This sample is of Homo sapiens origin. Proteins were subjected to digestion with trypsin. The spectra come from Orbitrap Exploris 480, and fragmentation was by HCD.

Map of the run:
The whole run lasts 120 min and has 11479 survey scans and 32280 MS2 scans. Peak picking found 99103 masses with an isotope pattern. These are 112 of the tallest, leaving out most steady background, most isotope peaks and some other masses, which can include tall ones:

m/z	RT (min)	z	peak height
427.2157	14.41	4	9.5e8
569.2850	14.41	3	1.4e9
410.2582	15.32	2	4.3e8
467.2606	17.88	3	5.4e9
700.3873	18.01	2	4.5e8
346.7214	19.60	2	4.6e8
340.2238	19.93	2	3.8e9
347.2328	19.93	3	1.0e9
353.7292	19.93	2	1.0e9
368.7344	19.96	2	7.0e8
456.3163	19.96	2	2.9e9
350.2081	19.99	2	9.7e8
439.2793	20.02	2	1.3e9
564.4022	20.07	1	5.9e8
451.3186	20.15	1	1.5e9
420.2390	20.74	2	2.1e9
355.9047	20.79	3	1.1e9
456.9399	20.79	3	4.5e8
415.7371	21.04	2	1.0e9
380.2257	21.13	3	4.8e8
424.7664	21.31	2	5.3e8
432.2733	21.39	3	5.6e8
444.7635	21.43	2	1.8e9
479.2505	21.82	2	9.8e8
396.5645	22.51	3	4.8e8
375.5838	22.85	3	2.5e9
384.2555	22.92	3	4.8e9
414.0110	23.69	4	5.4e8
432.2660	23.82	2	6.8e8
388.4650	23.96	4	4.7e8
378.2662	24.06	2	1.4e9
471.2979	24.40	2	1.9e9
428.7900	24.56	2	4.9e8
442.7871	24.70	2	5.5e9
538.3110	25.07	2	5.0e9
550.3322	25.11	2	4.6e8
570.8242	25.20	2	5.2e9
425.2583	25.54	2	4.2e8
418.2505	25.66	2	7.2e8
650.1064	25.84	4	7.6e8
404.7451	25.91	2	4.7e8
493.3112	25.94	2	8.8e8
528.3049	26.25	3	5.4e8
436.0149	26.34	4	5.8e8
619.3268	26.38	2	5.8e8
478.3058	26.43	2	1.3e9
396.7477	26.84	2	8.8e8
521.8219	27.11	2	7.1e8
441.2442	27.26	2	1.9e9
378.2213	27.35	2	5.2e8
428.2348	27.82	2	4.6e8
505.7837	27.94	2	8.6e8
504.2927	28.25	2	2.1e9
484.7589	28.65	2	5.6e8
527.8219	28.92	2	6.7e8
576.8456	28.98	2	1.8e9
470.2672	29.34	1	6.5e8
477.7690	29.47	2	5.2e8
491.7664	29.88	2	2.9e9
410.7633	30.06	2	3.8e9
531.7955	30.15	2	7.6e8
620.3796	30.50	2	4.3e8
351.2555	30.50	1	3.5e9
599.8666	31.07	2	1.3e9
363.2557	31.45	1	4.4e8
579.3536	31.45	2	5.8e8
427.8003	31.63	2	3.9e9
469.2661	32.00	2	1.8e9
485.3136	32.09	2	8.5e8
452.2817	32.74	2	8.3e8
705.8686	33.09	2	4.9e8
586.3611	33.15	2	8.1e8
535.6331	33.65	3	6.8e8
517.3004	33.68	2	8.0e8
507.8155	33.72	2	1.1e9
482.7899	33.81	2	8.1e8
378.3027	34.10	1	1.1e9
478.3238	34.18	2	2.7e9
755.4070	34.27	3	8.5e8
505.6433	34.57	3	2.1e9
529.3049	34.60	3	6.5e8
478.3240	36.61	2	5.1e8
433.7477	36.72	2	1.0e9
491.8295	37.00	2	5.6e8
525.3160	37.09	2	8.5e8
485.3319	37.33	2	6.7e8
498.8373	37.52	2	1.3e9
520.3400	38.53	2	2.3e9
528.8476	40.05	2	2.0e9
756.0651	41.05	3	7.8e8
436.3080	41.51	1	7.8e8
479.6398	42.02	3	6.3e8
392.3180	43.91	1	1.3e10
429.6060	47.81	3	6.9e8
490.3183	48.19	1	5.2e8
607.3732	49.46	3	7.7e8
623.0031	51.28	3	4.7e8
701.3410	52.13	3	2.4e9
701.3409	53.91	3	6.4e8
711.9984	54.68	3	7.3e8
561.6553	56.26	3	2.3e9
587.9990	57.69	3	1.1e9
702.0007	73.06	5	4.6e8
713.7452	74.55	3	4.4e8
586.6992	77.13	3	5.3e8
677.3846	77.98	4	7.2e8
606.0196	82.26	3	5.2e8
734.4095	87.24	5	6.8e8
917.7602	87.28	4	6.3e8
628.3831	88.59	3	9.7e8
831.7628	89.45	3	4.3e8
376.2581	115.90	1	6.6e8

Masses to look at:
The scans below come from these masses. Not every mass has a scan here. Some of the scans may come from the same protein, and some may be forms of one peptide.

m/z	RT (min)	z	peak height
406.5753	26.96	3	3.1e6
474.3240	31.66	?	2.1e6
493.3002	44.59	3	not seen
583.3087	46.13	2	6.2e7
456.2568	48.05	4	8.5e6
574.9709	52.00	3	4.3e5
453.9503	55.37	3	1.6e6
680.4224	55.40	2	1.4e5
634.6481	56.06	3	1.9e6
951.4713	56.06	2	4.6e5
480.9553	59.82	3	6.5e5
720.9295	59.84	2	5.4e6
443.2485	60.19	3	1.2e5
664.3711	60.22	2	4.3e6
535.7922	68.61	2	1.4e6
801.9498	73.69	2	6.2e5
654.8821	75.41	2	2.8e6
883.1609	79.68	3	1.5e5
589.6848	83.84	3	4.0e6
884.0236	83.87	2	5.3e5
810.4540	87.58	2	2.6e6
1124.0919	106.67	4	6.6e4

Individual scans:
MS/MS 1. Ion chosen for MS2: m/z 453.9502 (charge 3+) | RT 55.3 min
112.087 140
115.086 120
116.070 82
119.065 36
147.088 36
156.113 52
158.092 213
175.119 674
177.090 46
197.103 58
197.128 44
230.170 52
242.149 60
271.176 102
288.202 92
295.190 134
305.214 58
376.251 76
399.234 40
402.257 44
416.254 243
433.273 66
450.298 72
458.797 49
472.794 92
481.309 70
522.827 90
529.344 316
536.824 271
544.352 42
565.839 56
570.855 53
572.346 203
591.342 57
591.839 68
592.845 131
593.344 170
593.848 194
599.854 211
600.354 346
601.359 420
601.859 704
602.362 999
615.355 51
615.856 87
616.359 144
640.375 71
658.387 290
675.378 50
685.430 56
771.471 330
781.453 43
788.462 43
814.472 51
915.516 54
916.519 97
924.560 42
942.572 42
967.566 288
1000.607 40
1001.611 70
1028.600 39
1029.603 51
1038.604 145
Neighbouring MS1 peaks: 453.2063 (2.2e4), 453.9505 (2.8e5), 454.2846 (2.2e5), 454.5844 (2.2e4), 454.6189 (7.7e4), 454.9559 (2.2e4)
Annotation: 175.119 -> y1, 288.202 -> y2, 529.344 -> y4, 658.387 -> y5, 771.471 -> y6, 376.251 -> b1, 433.273 -> b2, 295.190 -> b3^2, 472.794 -> b6^2, 536.824 -> b7^2, 158.092 -> y1-NH3, 271.176 -> y2-NH3, 399.234 -> y3-NH3, 640.375 -> y5-H2O, 967.566 -> y8-NH3, 572.346 -> b3-NH3, 685.430 -> b4-NH3, 814.472 -> b5-NH3, 112.087 -> imm(R-NH3), 305.214 -> cleaved tag
Best hit: (tmtpro)-AGRLELQLR, very strong, 99%
From: Growth arrest-specific protein 6 (GAS6, Q14393)

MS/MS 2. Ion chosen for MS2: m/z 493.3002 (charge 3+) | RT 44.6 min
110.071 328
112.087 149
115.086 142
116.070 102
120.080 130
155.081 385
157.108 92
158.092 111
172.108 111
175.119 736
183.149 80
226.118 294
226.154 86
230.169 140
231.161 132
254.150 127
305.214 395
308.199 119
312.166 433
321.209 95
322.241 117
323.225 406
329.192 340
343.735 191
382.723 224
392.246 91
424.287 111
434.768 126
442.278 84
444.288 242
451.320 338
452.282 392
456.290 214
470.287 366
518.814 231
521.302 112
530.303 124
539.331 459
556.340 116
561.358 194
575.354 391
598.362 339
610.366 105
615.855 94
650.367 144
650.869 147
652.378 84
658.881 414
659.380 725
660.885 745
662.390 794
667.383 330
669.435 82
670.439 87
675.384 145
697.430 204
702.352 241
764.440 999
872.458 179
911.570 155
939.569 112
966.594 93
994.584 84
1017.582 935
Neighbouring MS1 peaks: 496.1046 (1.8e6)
Annotation: 175.119 -> y1, 329.192 -> y3, 442.278 -> y4, 539.331 -> y5, 610.366 -> y6, 667.383 -> y7, 764.440 -> y8, 382.723 -> y8^2, 1017.582 -> y11, 231.161 -> b1^2, 308.199 -> b3^2, 434.768 -> b6^2, 939.569 -> b7, 470.287 -> b7^2, 518.814 -> b8^2, 575.354 -> b9^2, 157.108 -> y1-H2O, 158.092 -> y1-NH3, 312.166 -> y3-NH3, 650.367 -> y7-NH3, 598.362 -> b3-NH3, 697.430 -> b4-NH3, 911.570 -> a7, 155.081 -> internal PG, 226.118 -> internal PGA, 254.150 -> internal PGV, 112.087 -> imm(R-NH3), 305.214 -> cleaved tag
Best hit: (tmtpro)-RPGVPGAPLPGR, very strong, 99%
From: Disco-interacting protein 2 homolog B (DIP2B, Q9P265)

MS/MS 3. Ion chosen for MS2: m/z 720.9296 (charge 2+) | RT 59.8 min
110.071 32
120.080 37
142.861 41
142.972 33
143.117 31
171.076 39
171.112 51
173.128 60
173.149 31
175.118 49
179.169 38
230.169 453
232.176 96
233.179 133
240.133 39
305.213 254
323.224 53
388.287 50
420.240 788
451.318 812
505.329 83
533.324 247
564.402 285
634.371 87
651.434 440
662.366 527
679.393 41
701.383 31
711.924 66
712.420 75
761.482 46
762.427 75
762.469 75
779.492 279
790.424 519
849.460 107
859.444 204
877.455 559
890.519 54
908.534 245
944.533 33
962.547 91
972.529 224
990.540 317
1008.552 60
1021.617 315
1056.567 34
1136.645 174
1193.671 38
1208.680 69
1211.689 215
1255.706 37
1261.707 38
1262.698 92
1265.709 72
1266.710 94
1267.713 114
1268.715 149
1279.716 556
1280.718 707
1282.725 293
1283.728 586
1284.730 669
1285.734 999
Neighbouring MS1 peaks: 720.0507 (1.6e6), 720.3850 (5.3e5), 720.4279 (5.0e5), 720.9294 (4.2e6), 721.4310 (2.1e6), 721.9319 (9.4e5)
Annotation: 451.318 -> y1, 564.402 -> y2, 651.434 -> y3, 779.492 -> y4, 908.534 -> y5, 1021.617 -> y6, 420.240 -> b1, 533.324 -> b2, 662.366 -> b3, 790.424 -> b4, 877.455 -> b5, 990.540 -> b6, 761.482 -> y4-H2O, 762.469 -> y4-NH3, 890.519 -> y5-H2O, 859.444 -> b5-H2O, 972.529 -> b6-H2O, 505.329 -> a2, 634.371 -> a3, 762.427 -> a4, 849.460 -> a5, 962.547 -> a6, 711.924 -> prec-H2O^2, 712.420 -> prec-NH3^2, 305.213 -> cleaved tag
Best hit: (tmtpro)-DIEQSIK(tmtpro), very strong, 99%
From: Annexin A4 (ANXA4, P09525)

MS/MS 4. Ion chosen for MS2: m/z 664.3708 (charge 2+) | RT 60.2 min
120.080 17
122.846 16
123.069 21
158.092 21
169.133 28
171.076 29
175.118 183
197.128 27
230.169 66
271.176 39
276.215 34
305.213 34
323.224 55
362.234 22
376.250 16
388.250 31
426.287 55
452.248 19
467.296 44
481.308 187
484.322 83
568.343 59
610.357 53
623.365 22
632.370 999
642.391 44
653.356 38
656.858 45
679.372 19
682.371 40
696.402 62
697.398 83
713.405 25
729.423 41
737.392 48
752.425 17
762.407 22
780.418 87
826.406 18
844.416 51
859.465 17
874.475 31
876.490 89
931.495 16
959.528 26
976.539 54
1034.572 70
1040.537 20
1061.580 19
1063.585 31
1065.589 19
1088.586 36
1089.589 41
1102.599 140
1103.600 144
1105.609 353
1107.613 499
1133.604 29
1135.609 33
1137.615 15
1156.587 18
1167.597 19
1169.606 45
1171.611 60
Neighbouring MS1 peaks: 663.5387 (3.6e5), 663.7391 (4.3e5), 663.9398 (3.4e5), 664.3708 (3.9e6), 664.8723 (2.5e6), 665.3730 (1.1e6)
Annotation: 175.118 -> y1, 484.322 -> y4, 642.391 -> y6, 729.423 -> y7, 876.490 -> y8, 452.248 -> b1, 844.416 -> b5, 1040.537 -> b7, 158.092 -> y1-NH3, 271.176 -> y2-NH3, 467.296 -> y4-NH3, 568.343 -> y5-NH3, 859.465 -> y8-NH3, 679.372 -> b4-CH4SO, 780.418 -> b5-CH4SO, 826.406 -> b5-H2O, 976.539 -> b7-CH4SO, 1135.609 -> b8-H2O, 632.370 -> prec-CH4SO^2, 120.080 -> imm(F), 305.213 -> cleaved tag
Best hit: (tmtpro)-M(ox)FSGTPVIR, very strong, 99%
From: Growth arrest-specific protein 6 (GAS6, Q14393)

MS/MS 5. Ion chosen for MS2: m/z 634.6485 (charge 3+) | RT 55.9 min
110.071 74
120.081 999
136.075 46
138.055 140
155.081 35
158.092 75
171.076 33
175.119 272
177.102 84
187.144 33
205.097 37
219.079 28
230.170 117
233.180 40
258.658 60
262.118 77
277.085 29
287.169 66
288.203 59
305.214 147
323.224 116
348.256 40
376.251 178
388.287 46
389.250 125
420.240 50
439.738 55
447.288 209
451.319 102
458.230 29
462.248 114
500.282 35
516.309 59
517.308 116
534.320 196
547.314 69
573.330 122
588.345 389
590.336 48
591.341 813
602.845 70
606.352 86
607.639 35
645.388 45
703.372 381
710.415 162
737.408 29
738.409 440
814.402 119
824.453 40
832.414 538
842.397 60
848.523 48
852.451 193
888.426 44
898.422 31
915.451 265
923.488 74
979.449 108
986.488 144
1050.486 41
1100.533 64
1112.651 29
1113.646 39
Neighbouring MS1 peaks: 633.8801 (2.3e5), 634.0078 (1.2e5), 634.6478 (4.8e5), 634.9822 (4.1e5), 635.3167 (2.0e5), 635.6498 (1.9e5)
Annotation: 175.119 -> y1, 288.203 -> y2, 389.250 -> y3, 517.308 -> y4, 588.345 -> y5, 703.372 -> y6, 832.414 -> y7, 979.449 -> y8, 1050.486 -> y9, 376.251 -> b1, 447.288 -> b2, 534.320 -> b3, 591.341 -> b4, 738.409 -> b5, 852.451 -> b6, 923.488 -> b7, 158.092 -> y1-NH3, 500.282 -> y4-NH3, 814.402 -> y7-H2O, 915.451 -> y8-CH4SO, 986.488 -> y9-CH4SO, 1100.533 -> y10-CH4SO, 516.309 -> b3-H2O, 573.330 -> b4-H2O, 348.256 -> a1, 710.415 -> a5, 824.453 -> a6, 177.102 -> internal GF-CO, 205.097 -> internal GF, 219.079 -> internal AM(ox), 262.118 -> internal FN, 277.085 -> internal M(ox)E, 120.081 -> imm(F), 305.214 -> cleaved tag
Best hit: (tmtpro)-AASGFNAM(ox)EDAQTLR, very strong, 99%
From: Annexin A4 (ANXA4, P09525)

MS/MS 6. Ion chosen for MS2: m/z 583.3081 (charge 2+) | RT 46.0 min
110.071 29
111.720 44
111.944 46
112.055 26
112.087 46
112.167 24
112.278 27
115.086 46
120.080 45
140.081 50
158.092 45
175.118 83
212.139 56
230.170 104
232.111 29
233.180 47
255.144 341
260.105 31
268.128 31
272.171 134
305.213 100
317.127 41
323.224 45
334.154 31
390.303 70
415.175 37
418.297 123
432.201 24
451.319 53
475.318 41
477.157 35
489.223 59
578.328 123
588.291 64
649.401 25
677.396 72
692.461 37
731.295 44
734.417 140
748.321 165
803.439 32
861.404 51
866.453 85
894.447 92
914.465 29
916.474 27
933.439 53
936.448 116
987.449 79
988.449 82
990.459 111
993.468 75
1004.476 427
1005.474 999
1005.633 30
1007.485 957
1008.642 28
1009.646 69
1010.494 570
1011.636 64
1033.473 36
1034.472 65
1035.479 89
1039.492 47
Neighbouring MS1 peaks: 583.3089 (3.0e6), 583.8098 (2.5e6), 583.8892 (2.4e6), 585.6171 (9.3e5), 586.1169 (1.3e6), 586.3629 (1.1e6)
Annotation: 175.118 -> y1, 272.171 -> y2, 432.201 -> y3, 489.223 -> y4, 588.291 -> y5, 748.321 -> y6, 418.297 -> b1, 578.328 -> b2, 677.396 -> b3, 734.417 -> b4, 894.447 -> b5, 158.092 -> y1-NH3, 255.144 -> y2-NH3, 415.175 -> y3-NH3, 731.295 -> y6-NH3, 390.303 -> a1, 649.401 -> a3, 866.453 -> a5, 317.127 -> internal C(cam)VG, 477.157 -> internal C(cam)VGC(cam), 112.087 -> imm(R-NH3), 305.213 -> cleaved tag
Best hit: (tmtpro)-IC(cam)VGC(cam)PR, very strong, 99%
From: Kininogen-1 (KNG1, P01042)

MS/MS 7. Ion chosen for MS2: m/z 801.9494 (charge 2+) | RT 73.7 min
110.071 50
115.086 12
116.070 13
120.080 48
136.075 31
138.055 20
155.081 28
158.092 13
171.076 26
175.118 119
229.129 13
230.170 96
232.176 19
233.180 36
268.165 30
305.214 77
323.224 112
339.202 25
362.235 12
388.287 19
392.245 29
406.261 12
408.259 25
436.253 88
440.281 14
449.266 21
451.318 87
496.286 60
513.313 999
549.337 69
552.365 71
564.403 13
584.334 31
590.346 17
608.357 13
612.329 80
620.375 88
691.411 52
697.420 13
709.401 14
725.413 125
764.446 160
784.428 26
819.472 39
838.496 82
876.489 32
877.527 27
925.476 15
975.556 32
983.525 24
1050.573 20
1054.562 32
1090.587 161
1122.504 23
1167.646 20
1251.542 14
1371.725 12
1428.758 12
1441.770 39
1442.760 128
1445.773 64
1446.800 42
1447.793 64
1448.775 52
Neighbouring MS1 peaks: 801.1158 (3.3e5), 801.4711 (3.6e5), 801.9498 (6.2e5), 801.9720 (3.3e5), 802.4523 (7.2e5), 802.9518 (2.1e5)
Annotation: 175.118 -> y1, 513.313 -> y5, 784.428 -> y8, 983.525 -> y10, 1054.562 -> y11, 1167.646 -> y12, 436.253 -> b1, 549.337 -> b2, 620.375 -> b3, 691.411 -> b4, 819.472 -> b5, 876.489 -> b6, 975.556 -> b7, 1090.587 -> b8, 158.092 -> y1-NH3, 229.129 -> y2-NH3, 496.286 -> y5-NH3, 709.401 -> y7-H2O, 408.259 -> a1, 155.081 -> internal PG, 268.165 -> internal PGL, 339.202 -> internal PGLA, 305.214 -> cleaved tag
Best hit: (tmtpro)-MLAAQGVDPGLAR, very strong, 99%
From: Thymidine phosphorylase (TYMP, P19971)

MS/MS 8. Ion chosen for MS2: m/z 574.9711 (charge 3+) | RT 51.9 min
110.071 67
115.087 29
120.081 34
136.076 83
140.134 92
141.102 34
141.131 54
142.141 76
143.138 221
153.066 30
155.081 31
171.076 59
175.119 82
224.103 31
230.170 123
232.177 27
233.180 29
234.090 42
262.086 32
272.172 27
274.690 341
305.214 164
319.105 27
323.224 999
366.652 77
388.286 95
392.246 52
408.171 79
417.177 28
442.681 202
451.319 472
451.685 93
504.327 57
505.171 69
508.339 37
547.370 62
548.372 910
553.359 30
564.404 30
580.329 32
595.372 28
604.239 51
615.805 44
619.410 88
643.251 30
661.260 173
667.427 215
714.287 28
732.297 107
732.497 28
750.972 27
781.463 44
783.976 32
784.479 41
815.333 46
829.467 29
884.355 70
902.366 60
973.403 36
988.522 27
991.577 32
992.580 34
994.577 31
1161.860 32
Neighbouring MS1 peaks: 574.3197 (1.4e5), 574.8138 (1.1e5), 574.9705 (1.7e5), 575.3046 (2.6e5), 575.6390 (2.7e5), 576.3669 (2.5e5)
Annotation: 451.319 -> y1, 548.372 -> y2, 274.690 -> y2^2, 619.410 -> y3, 732.497 -> y4, 262.086 -> b2, 319.105 -> b3, 505.171 -> b5, 604.239 -> b6, 661.260 -> b7, 732.297 -> b8, 643.251 -> b7-H2O, 714.287 -> b8-H2O, 815.333 -> b9-H2O, 902.366 -> b10-H2O, 973.403 -> b11-H2O, 234.090 -> a2, 305.214 -> cleaved tag
Best hit: C(cam)TGGEVGATSALAPK(tmtpro), very strong, 99%
From: Large ribosomal subunit protein uL11 (RPL12, P30050)

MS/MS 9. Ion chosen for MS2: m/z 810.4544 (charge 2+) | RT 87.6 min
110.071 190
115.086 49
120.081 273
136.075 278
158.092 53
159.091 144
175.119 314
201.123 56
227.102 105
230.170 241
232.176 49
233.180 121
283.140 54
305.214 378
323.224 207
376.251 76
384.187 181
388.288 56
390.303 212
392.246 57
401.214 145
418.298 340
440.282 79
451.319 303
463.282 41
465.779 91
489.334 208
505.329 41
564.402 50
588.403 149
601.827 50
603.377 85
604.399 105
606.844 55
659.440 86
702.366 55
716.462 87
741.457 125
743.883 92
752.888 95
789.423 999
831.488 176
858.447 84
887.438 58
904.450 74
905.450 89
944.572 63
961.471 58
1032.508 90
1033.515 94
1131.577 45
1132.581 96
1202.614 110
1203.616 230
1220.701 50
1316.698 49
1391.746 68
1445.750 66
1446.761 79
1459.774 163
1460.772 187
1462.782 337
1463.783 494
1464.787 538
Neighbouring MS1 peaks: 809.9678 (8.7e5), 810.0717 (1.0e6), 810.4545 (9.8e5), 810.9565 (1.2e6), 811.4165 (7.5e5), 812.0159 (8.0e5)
Annotation: 175.119 -> y1, 401.214 -> y3, 789.423 -> y6, 904.450 -> y7, 961.471 -> y8, 1032.508 -> y9, 1131.577 -> y10, 1202.614 -> y11, 418.298 -> b1, 489.334 -> b2, 588.403 -> b3, 659.440 -> b4, 716.462 -> b5, 831.488 -> b6, 944.572 -> b7, 158.092 -> y1-NH3, 384.187 -> y3-NH3, 390.303 -> a1, 120.081 -> imm(F), 305.214 -> cleaved tag, 1033.515 -> y9 M+1
Best hit: (tmtpro)-IAVAGDLFQPER, very strong, 99%
From: Growth arrest-specific protein 6 (GAS6, Q14393)

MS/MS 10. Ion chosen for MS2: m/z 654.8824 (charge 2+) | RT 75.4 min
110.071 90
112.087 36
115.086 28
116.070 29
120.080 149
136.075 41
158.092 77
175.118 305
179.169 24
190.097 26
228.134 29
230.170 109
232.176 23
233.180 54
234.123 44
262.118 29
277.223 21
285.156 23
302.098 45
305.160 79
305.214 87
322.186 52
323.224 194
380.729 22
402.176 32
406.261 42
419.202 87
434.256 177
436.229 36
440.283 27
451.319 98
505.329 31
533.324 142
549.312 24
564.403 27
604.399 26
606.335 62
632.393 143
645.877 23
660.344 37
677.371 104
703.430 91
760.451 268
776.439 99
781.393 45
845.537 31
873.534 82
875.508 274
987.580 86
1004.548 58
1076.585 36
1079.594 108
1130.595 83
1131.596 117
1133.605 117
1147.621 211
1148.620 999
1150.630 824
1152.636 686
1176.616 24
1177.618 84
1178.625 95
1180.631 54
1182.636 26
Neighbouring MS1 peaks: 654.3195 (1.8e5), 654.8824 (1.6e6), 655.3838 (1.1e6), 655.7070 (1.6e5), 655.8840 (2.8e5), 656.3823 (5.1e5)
Annotation: 175.118 -> y1, 322.186 -> y2, 436.229 -> y3, 549.312 -> y4, 606.335 -> y5, 677.371 -> y6, 776.439 -> y7, 875.508 -> y8, 434.256 -> b1, 533.324 -> b2, 632.393 -> b3, 703.430 -> b4, 760.451 -> b5, 873.534 -> b6, 987.580 -> b7, 158.092 -> y1-NH3, 305.160 -> y2-NH3, 419.202 -> y3-NH3, 660.344 -> y6-NH3, 406.261 -> a1, 505.329 -> a2, 604.399 -> a3, 845.537 -> a6, 645.877 -> prec-H2O^2, 228.134 -> internal VAG, 285.156 -> internal GLN, 112.087 -> imm(R-NH3), 120.080 -> imm(F), 305.214 -> cleaved tag
Best hit: (tmtpro)-Q(deam)VVAGLNFR, very strong, 99%
From: Kininogen-1 (KNG1, P01042)

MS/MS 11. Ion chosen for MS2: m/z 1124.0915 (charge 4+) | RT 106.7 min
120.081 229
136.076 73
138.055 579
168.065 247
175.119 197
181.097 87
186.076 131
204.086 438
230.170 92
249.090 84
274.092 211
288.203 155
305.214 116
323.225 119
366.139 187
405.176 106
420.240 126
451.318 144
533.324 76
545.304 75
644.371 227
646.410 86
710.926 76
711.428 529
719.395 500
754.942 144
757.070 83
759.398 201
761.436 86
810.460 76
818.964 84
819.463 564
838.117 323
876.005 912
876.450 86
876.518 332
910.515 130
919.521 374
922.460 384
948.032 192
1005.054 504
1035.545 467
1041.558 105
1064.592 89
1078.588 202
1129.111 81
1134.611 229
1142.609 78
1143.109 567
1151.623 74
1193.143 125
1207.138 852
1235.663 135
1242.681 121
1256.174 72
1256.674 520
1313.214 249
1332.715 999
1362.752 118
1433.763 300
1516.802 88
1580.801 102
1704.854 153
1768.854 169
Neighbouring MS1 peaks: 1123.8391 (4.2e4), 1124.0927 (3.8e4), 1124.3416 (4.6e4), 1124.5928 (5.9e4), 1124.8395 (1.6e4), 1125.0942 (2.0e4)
Annotation: 175.119 -> y1, 288.203 -> y2, 545.304 -> y4, 644.371 -> y5, 759.398 -> y6, 922.460 -> y7, 1035.545 -> y8, 1134.611 -> y9, 1235.663 -> y10, 1332.715 -> y11, 1433.763 -> y12, 1580.801 -> y13, 1768.854 -> y15, 420.240 -> b1, 533.324 -> b2, 646.410 -> b3, 761.436 -> b4, 711.428 -> b7^2, 754.942 -> b8^2, 819.463 -> b9^2, 876.005 -> b10^2, 919.521 -> b11^2, 948.032 -> b12^2, 1005.054 -> b13^2, 1078.588 -> b14^2, 1143.109 -> b15^2, 1207.138 -> b16^2, 1256.674 -> b17^2, 1313.214 -> b18^2, 1362.752 -> b19^2, 1516.802 -> y13-CH4SO, 1704.854 -> y15-CH4SO, 810.460 -> b9-H2O^2, 910.515 -> b11-H2O^2, 249.090 -> internal M(ox)T, 405.176 -> internal FEQ, 120.081 -> imm(F), 136.076 -> imm(Y), 305.214 -> cleaved tag
Best hit: (tmtpro)-DLIDDLK(tmtpro)SELSGNFEQVIVGMM(ox)TPTVLYDVQELR with an M+1 precursor, moderate, 80%; alternatively (tmtpro)-DLIDDLK(tmtpro)SELSGNFEQVIVGM(ox)MTPTVLYDVQELR with an M+1 precursor, very weak, 20%
From: Annexin A4 (ANXA4, P09525)

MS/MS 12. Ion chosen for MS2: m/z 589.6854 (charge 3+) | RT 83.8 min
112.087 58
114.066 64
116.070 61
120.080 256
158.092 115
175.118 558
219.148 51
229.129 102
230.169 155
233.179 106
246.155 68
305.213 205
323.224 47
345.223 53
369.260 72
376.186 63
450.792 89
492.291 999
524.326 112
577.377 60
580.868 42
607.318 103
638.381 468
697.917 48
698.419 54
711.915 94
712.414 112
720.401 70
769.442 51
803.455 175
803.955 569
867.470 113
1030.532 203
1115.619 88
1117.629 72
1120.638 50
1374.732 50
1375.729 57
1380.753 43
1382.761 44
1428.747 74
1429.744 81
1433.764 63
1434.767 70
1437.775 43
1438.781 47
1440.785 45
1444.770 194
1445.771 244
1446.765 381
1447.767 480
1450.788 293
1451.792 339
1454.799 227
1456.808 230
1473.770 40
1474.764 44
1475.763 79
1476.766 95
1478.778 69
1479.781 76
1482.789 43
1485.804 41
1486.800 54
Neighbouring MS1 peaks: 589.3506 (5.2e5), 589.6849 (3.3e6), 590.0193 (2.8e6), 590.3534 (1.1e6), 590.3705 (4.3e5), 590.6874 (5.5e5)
Annotation: 175.118 -> y1, 246.155 -> y2, 345.223 -> y3, 492.291 -> y4, 607.318 -> y5, 720.401 -> y6, 867.470 -> y7, 1030.532 -> y8, 369.260 -> b1^2, 450.792 -> b2^2, 524.326 -> b3^2, 580.868 -> b4^2, 638.381 -> b5^2, 711.915 -> b6^2, 158.092 -> y1-NH3, 229.129 -> y2-NH3, 376.186 -> internal FID, 112.087 -> imm(R-NH3), 120.080 -> imm(F), 305.213 -> cleaved tag, 712.414 -> b6^2 M+1
Best hit: (tmtpro)-K(tmtpro)YFIDFVAR, very strong, 99%
From: Kininogen-1 (KNG1, P01042)

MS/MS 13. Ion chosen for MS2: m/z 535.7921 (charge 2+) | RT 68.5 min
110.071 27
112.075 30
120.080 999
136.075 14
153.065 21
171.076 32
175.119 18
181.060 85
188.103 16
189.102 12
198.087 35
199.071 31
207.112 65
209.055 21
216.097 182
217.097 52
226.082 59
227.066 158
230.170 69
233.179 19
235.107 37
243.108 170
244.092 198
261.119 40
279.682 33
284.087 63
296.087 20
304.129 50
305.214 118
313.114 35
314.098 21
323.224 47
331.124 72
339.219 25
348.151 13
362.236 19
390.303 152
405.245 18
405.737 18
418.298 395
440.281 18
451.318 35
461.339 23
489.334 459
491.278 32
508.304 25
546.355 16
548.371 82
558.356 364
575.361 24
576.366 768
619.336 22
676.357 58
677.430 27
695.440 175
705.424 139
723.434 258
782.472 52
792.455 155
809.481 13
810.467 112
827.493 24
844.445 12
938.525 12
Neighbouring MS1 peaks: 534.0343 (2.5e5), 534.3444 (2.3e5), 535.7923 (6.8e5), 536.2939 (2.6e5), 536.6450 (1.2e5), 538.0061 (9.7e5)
Annotation: 261.119 -> y2, 348.151 -> y3, 418.298 -> b1, 489.334 -> b2, 576.366 -> b3, 723.434 -> b4, 810.467 -> b5, 938.525 -> b6, 243.108 -> y2-H2O, 244.092 -> y2-NH3, 331.124 -> y3-NH3, 558.356 -> b3-H2O, 705.424 -> b4-H2O, 792.455 -> b5-H2O, 390.303 -> a1, 461.339 -> a2, 548.371 -> a3, 695.440 -> a4, 782.472 -> a5, 188.103 -> internal SQ-CO, 198.087 -> internal SQ-H2O, 207.112 -> internal SF-CO, 216.097 -> internal SQ, 217.097 -> internal SF-H2O, 235.107 -> internal SF, 120.080 -> imm(F), 305.214 -> cleaved tag
Best hit: (tmtpro)-IASFSQN, very strong, 99%
From: Kininogen-1 (KNG1, P01042)

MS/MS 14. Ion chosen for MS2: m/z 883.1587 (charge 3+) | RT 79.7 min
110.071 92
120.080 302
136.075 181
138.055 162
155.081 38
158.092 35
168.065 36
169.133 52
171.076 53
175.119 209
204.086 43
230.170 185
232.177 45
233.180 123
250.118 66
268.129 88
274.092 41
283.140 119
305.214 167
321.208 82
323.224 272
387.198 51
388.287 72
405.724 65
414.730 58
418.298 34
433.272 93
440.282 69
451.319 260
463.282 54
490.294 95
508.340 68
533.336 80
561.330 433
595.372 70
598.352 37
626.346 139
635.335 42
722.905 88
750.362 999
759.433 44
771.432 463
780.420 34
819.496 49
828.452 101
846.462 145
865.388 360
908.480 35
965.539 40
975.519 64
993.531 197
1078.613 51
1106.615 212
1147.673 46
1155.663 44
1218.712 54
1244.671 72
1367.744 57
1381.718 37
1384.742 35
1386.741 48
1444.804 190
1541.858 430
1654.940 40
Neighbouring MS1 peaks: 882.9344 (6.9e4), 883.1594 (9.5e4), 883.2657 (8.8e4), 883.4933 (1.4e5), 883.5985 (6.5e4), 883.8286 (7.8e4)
Annotation: 175.119 -> y1, 387.198 -> y3, 819.496 -> y4, 1147.673 -> y7, 1218.712 -> y8, 1444.804 -> y10, 722.905 -> y10^2, 1541.858 -> y11, 771.432 -> y11^2, 1654.940 -> y12, 433.272 -> b1, 490.294 -> b2, 561.330 -> b3, 759.433 -> b5, 846.462 -> b6, 993.531 -> b7, 1106.615 -> b8, 158.092 -> y1-NH3, 828.452 -> b6-H2O, 975.519 -> b7-H2O, 533.336 -> a3, 965.539 -> a7, 1078.613 -> a8, 120.080 -> imm(F), 305.214 -> cleaved tag
Best hit: (tmtpro)-QGAPTSFLPPEASQLK(tmtpro)PDR, very strong, 99%
From: Heterogeneous nuclear ribonucleoprotein U-like protein 1 (HNRNPUL1, Q9BUJ2)

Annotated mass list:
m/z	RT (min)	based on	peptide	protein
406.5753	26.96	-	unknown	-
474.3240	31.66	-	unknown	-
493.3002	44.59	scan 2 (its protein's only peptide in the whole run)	(tmtpro)-RPGVPGAPLPGR	DIP2B (rests on one peptide)
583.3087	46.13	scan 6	(tmtpro)-IC(cam)VGC(cam)PR	KNG1
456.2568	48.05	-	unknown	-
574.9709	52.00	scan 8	C(cam)TGGEVGATSALAPK(tmtpro)	RPL12
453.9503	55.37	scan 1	(tmtpro)-AGRLELQLR	GAS6
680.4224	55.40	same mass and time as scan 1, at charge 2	(tmtpro)-AGRLELQLR	GAS6
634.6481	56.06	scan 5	(tmtpro)-AASGFNAM(ox)EDAQTLR	ANXA4
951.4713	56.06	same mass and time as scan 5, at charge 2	(tmtpro)-AASGFNAM(ox)EDAQTLR	ANXA4
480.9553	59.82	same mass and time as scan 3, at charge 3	(tmtpro)-DIEQSIK(tmtpro)	ANXA4
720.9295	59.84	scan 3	(tmtpro)-DIEQSIK(tmtpro)	ANXA4
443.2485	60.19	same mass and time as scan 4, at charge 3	(tmtpro)-M(ox)FSGTPVIR	GAS6
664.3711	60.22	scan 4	(tmtpro)-M(ox)FSGTPVIR	GAS6
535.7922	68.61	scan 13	(tmtpro)-IASFSQN	KNG1
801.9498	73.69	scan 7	(tmtpro)-MLAAQGVDPGLAR	TYMP
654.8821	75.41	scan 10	(tmtpro)-Q(deam)VVAGLNFR	KNG1
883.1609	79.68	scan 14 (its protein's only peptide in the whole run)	(tmtpro)-QGAPTSFLPPEASQLK(tmtpro)PDR	HNRNPUL1 (rests on one peptide)
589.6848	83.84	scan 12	(tmtpro)-K(tmtpro)YFIDFVAR	KNG1
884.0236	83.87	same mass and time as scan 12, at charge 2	(tmtpro)-K(tmtpro)YFIDFVAR	KNG1
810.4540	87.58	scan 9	(tmtpro)-IAVAGDLFQPER	GAS6
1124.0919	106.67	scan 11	(tmtpro)-DLIDDLK(tmtpro)SELSGNFEQVIVGMM(ox)TPTVLYDVQELR with an M+1 precursor (site uncertain)	ANXA4

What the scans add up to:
- Scans 1, 4 and 9: 3 peptides of Growth arrest-specific protein 6 (GAS6, Q14393). These scans cover residues 300-308, 352-360 and 403-414 of its 678 residues.
- Scans 3, 5 and 11: 3 peptides of Annexin A4 (ANXA4, P09525). These scans cover residues 10-24, 63-96 and 219-225 of its 319 residues.
- Scans 6, 10, 12 and 13: 4 peptides of Kininogen-1 (KNG1, P01042). These scans cover residues 188-196, 241-247, 263-269 and 316-324 of its 644 residues.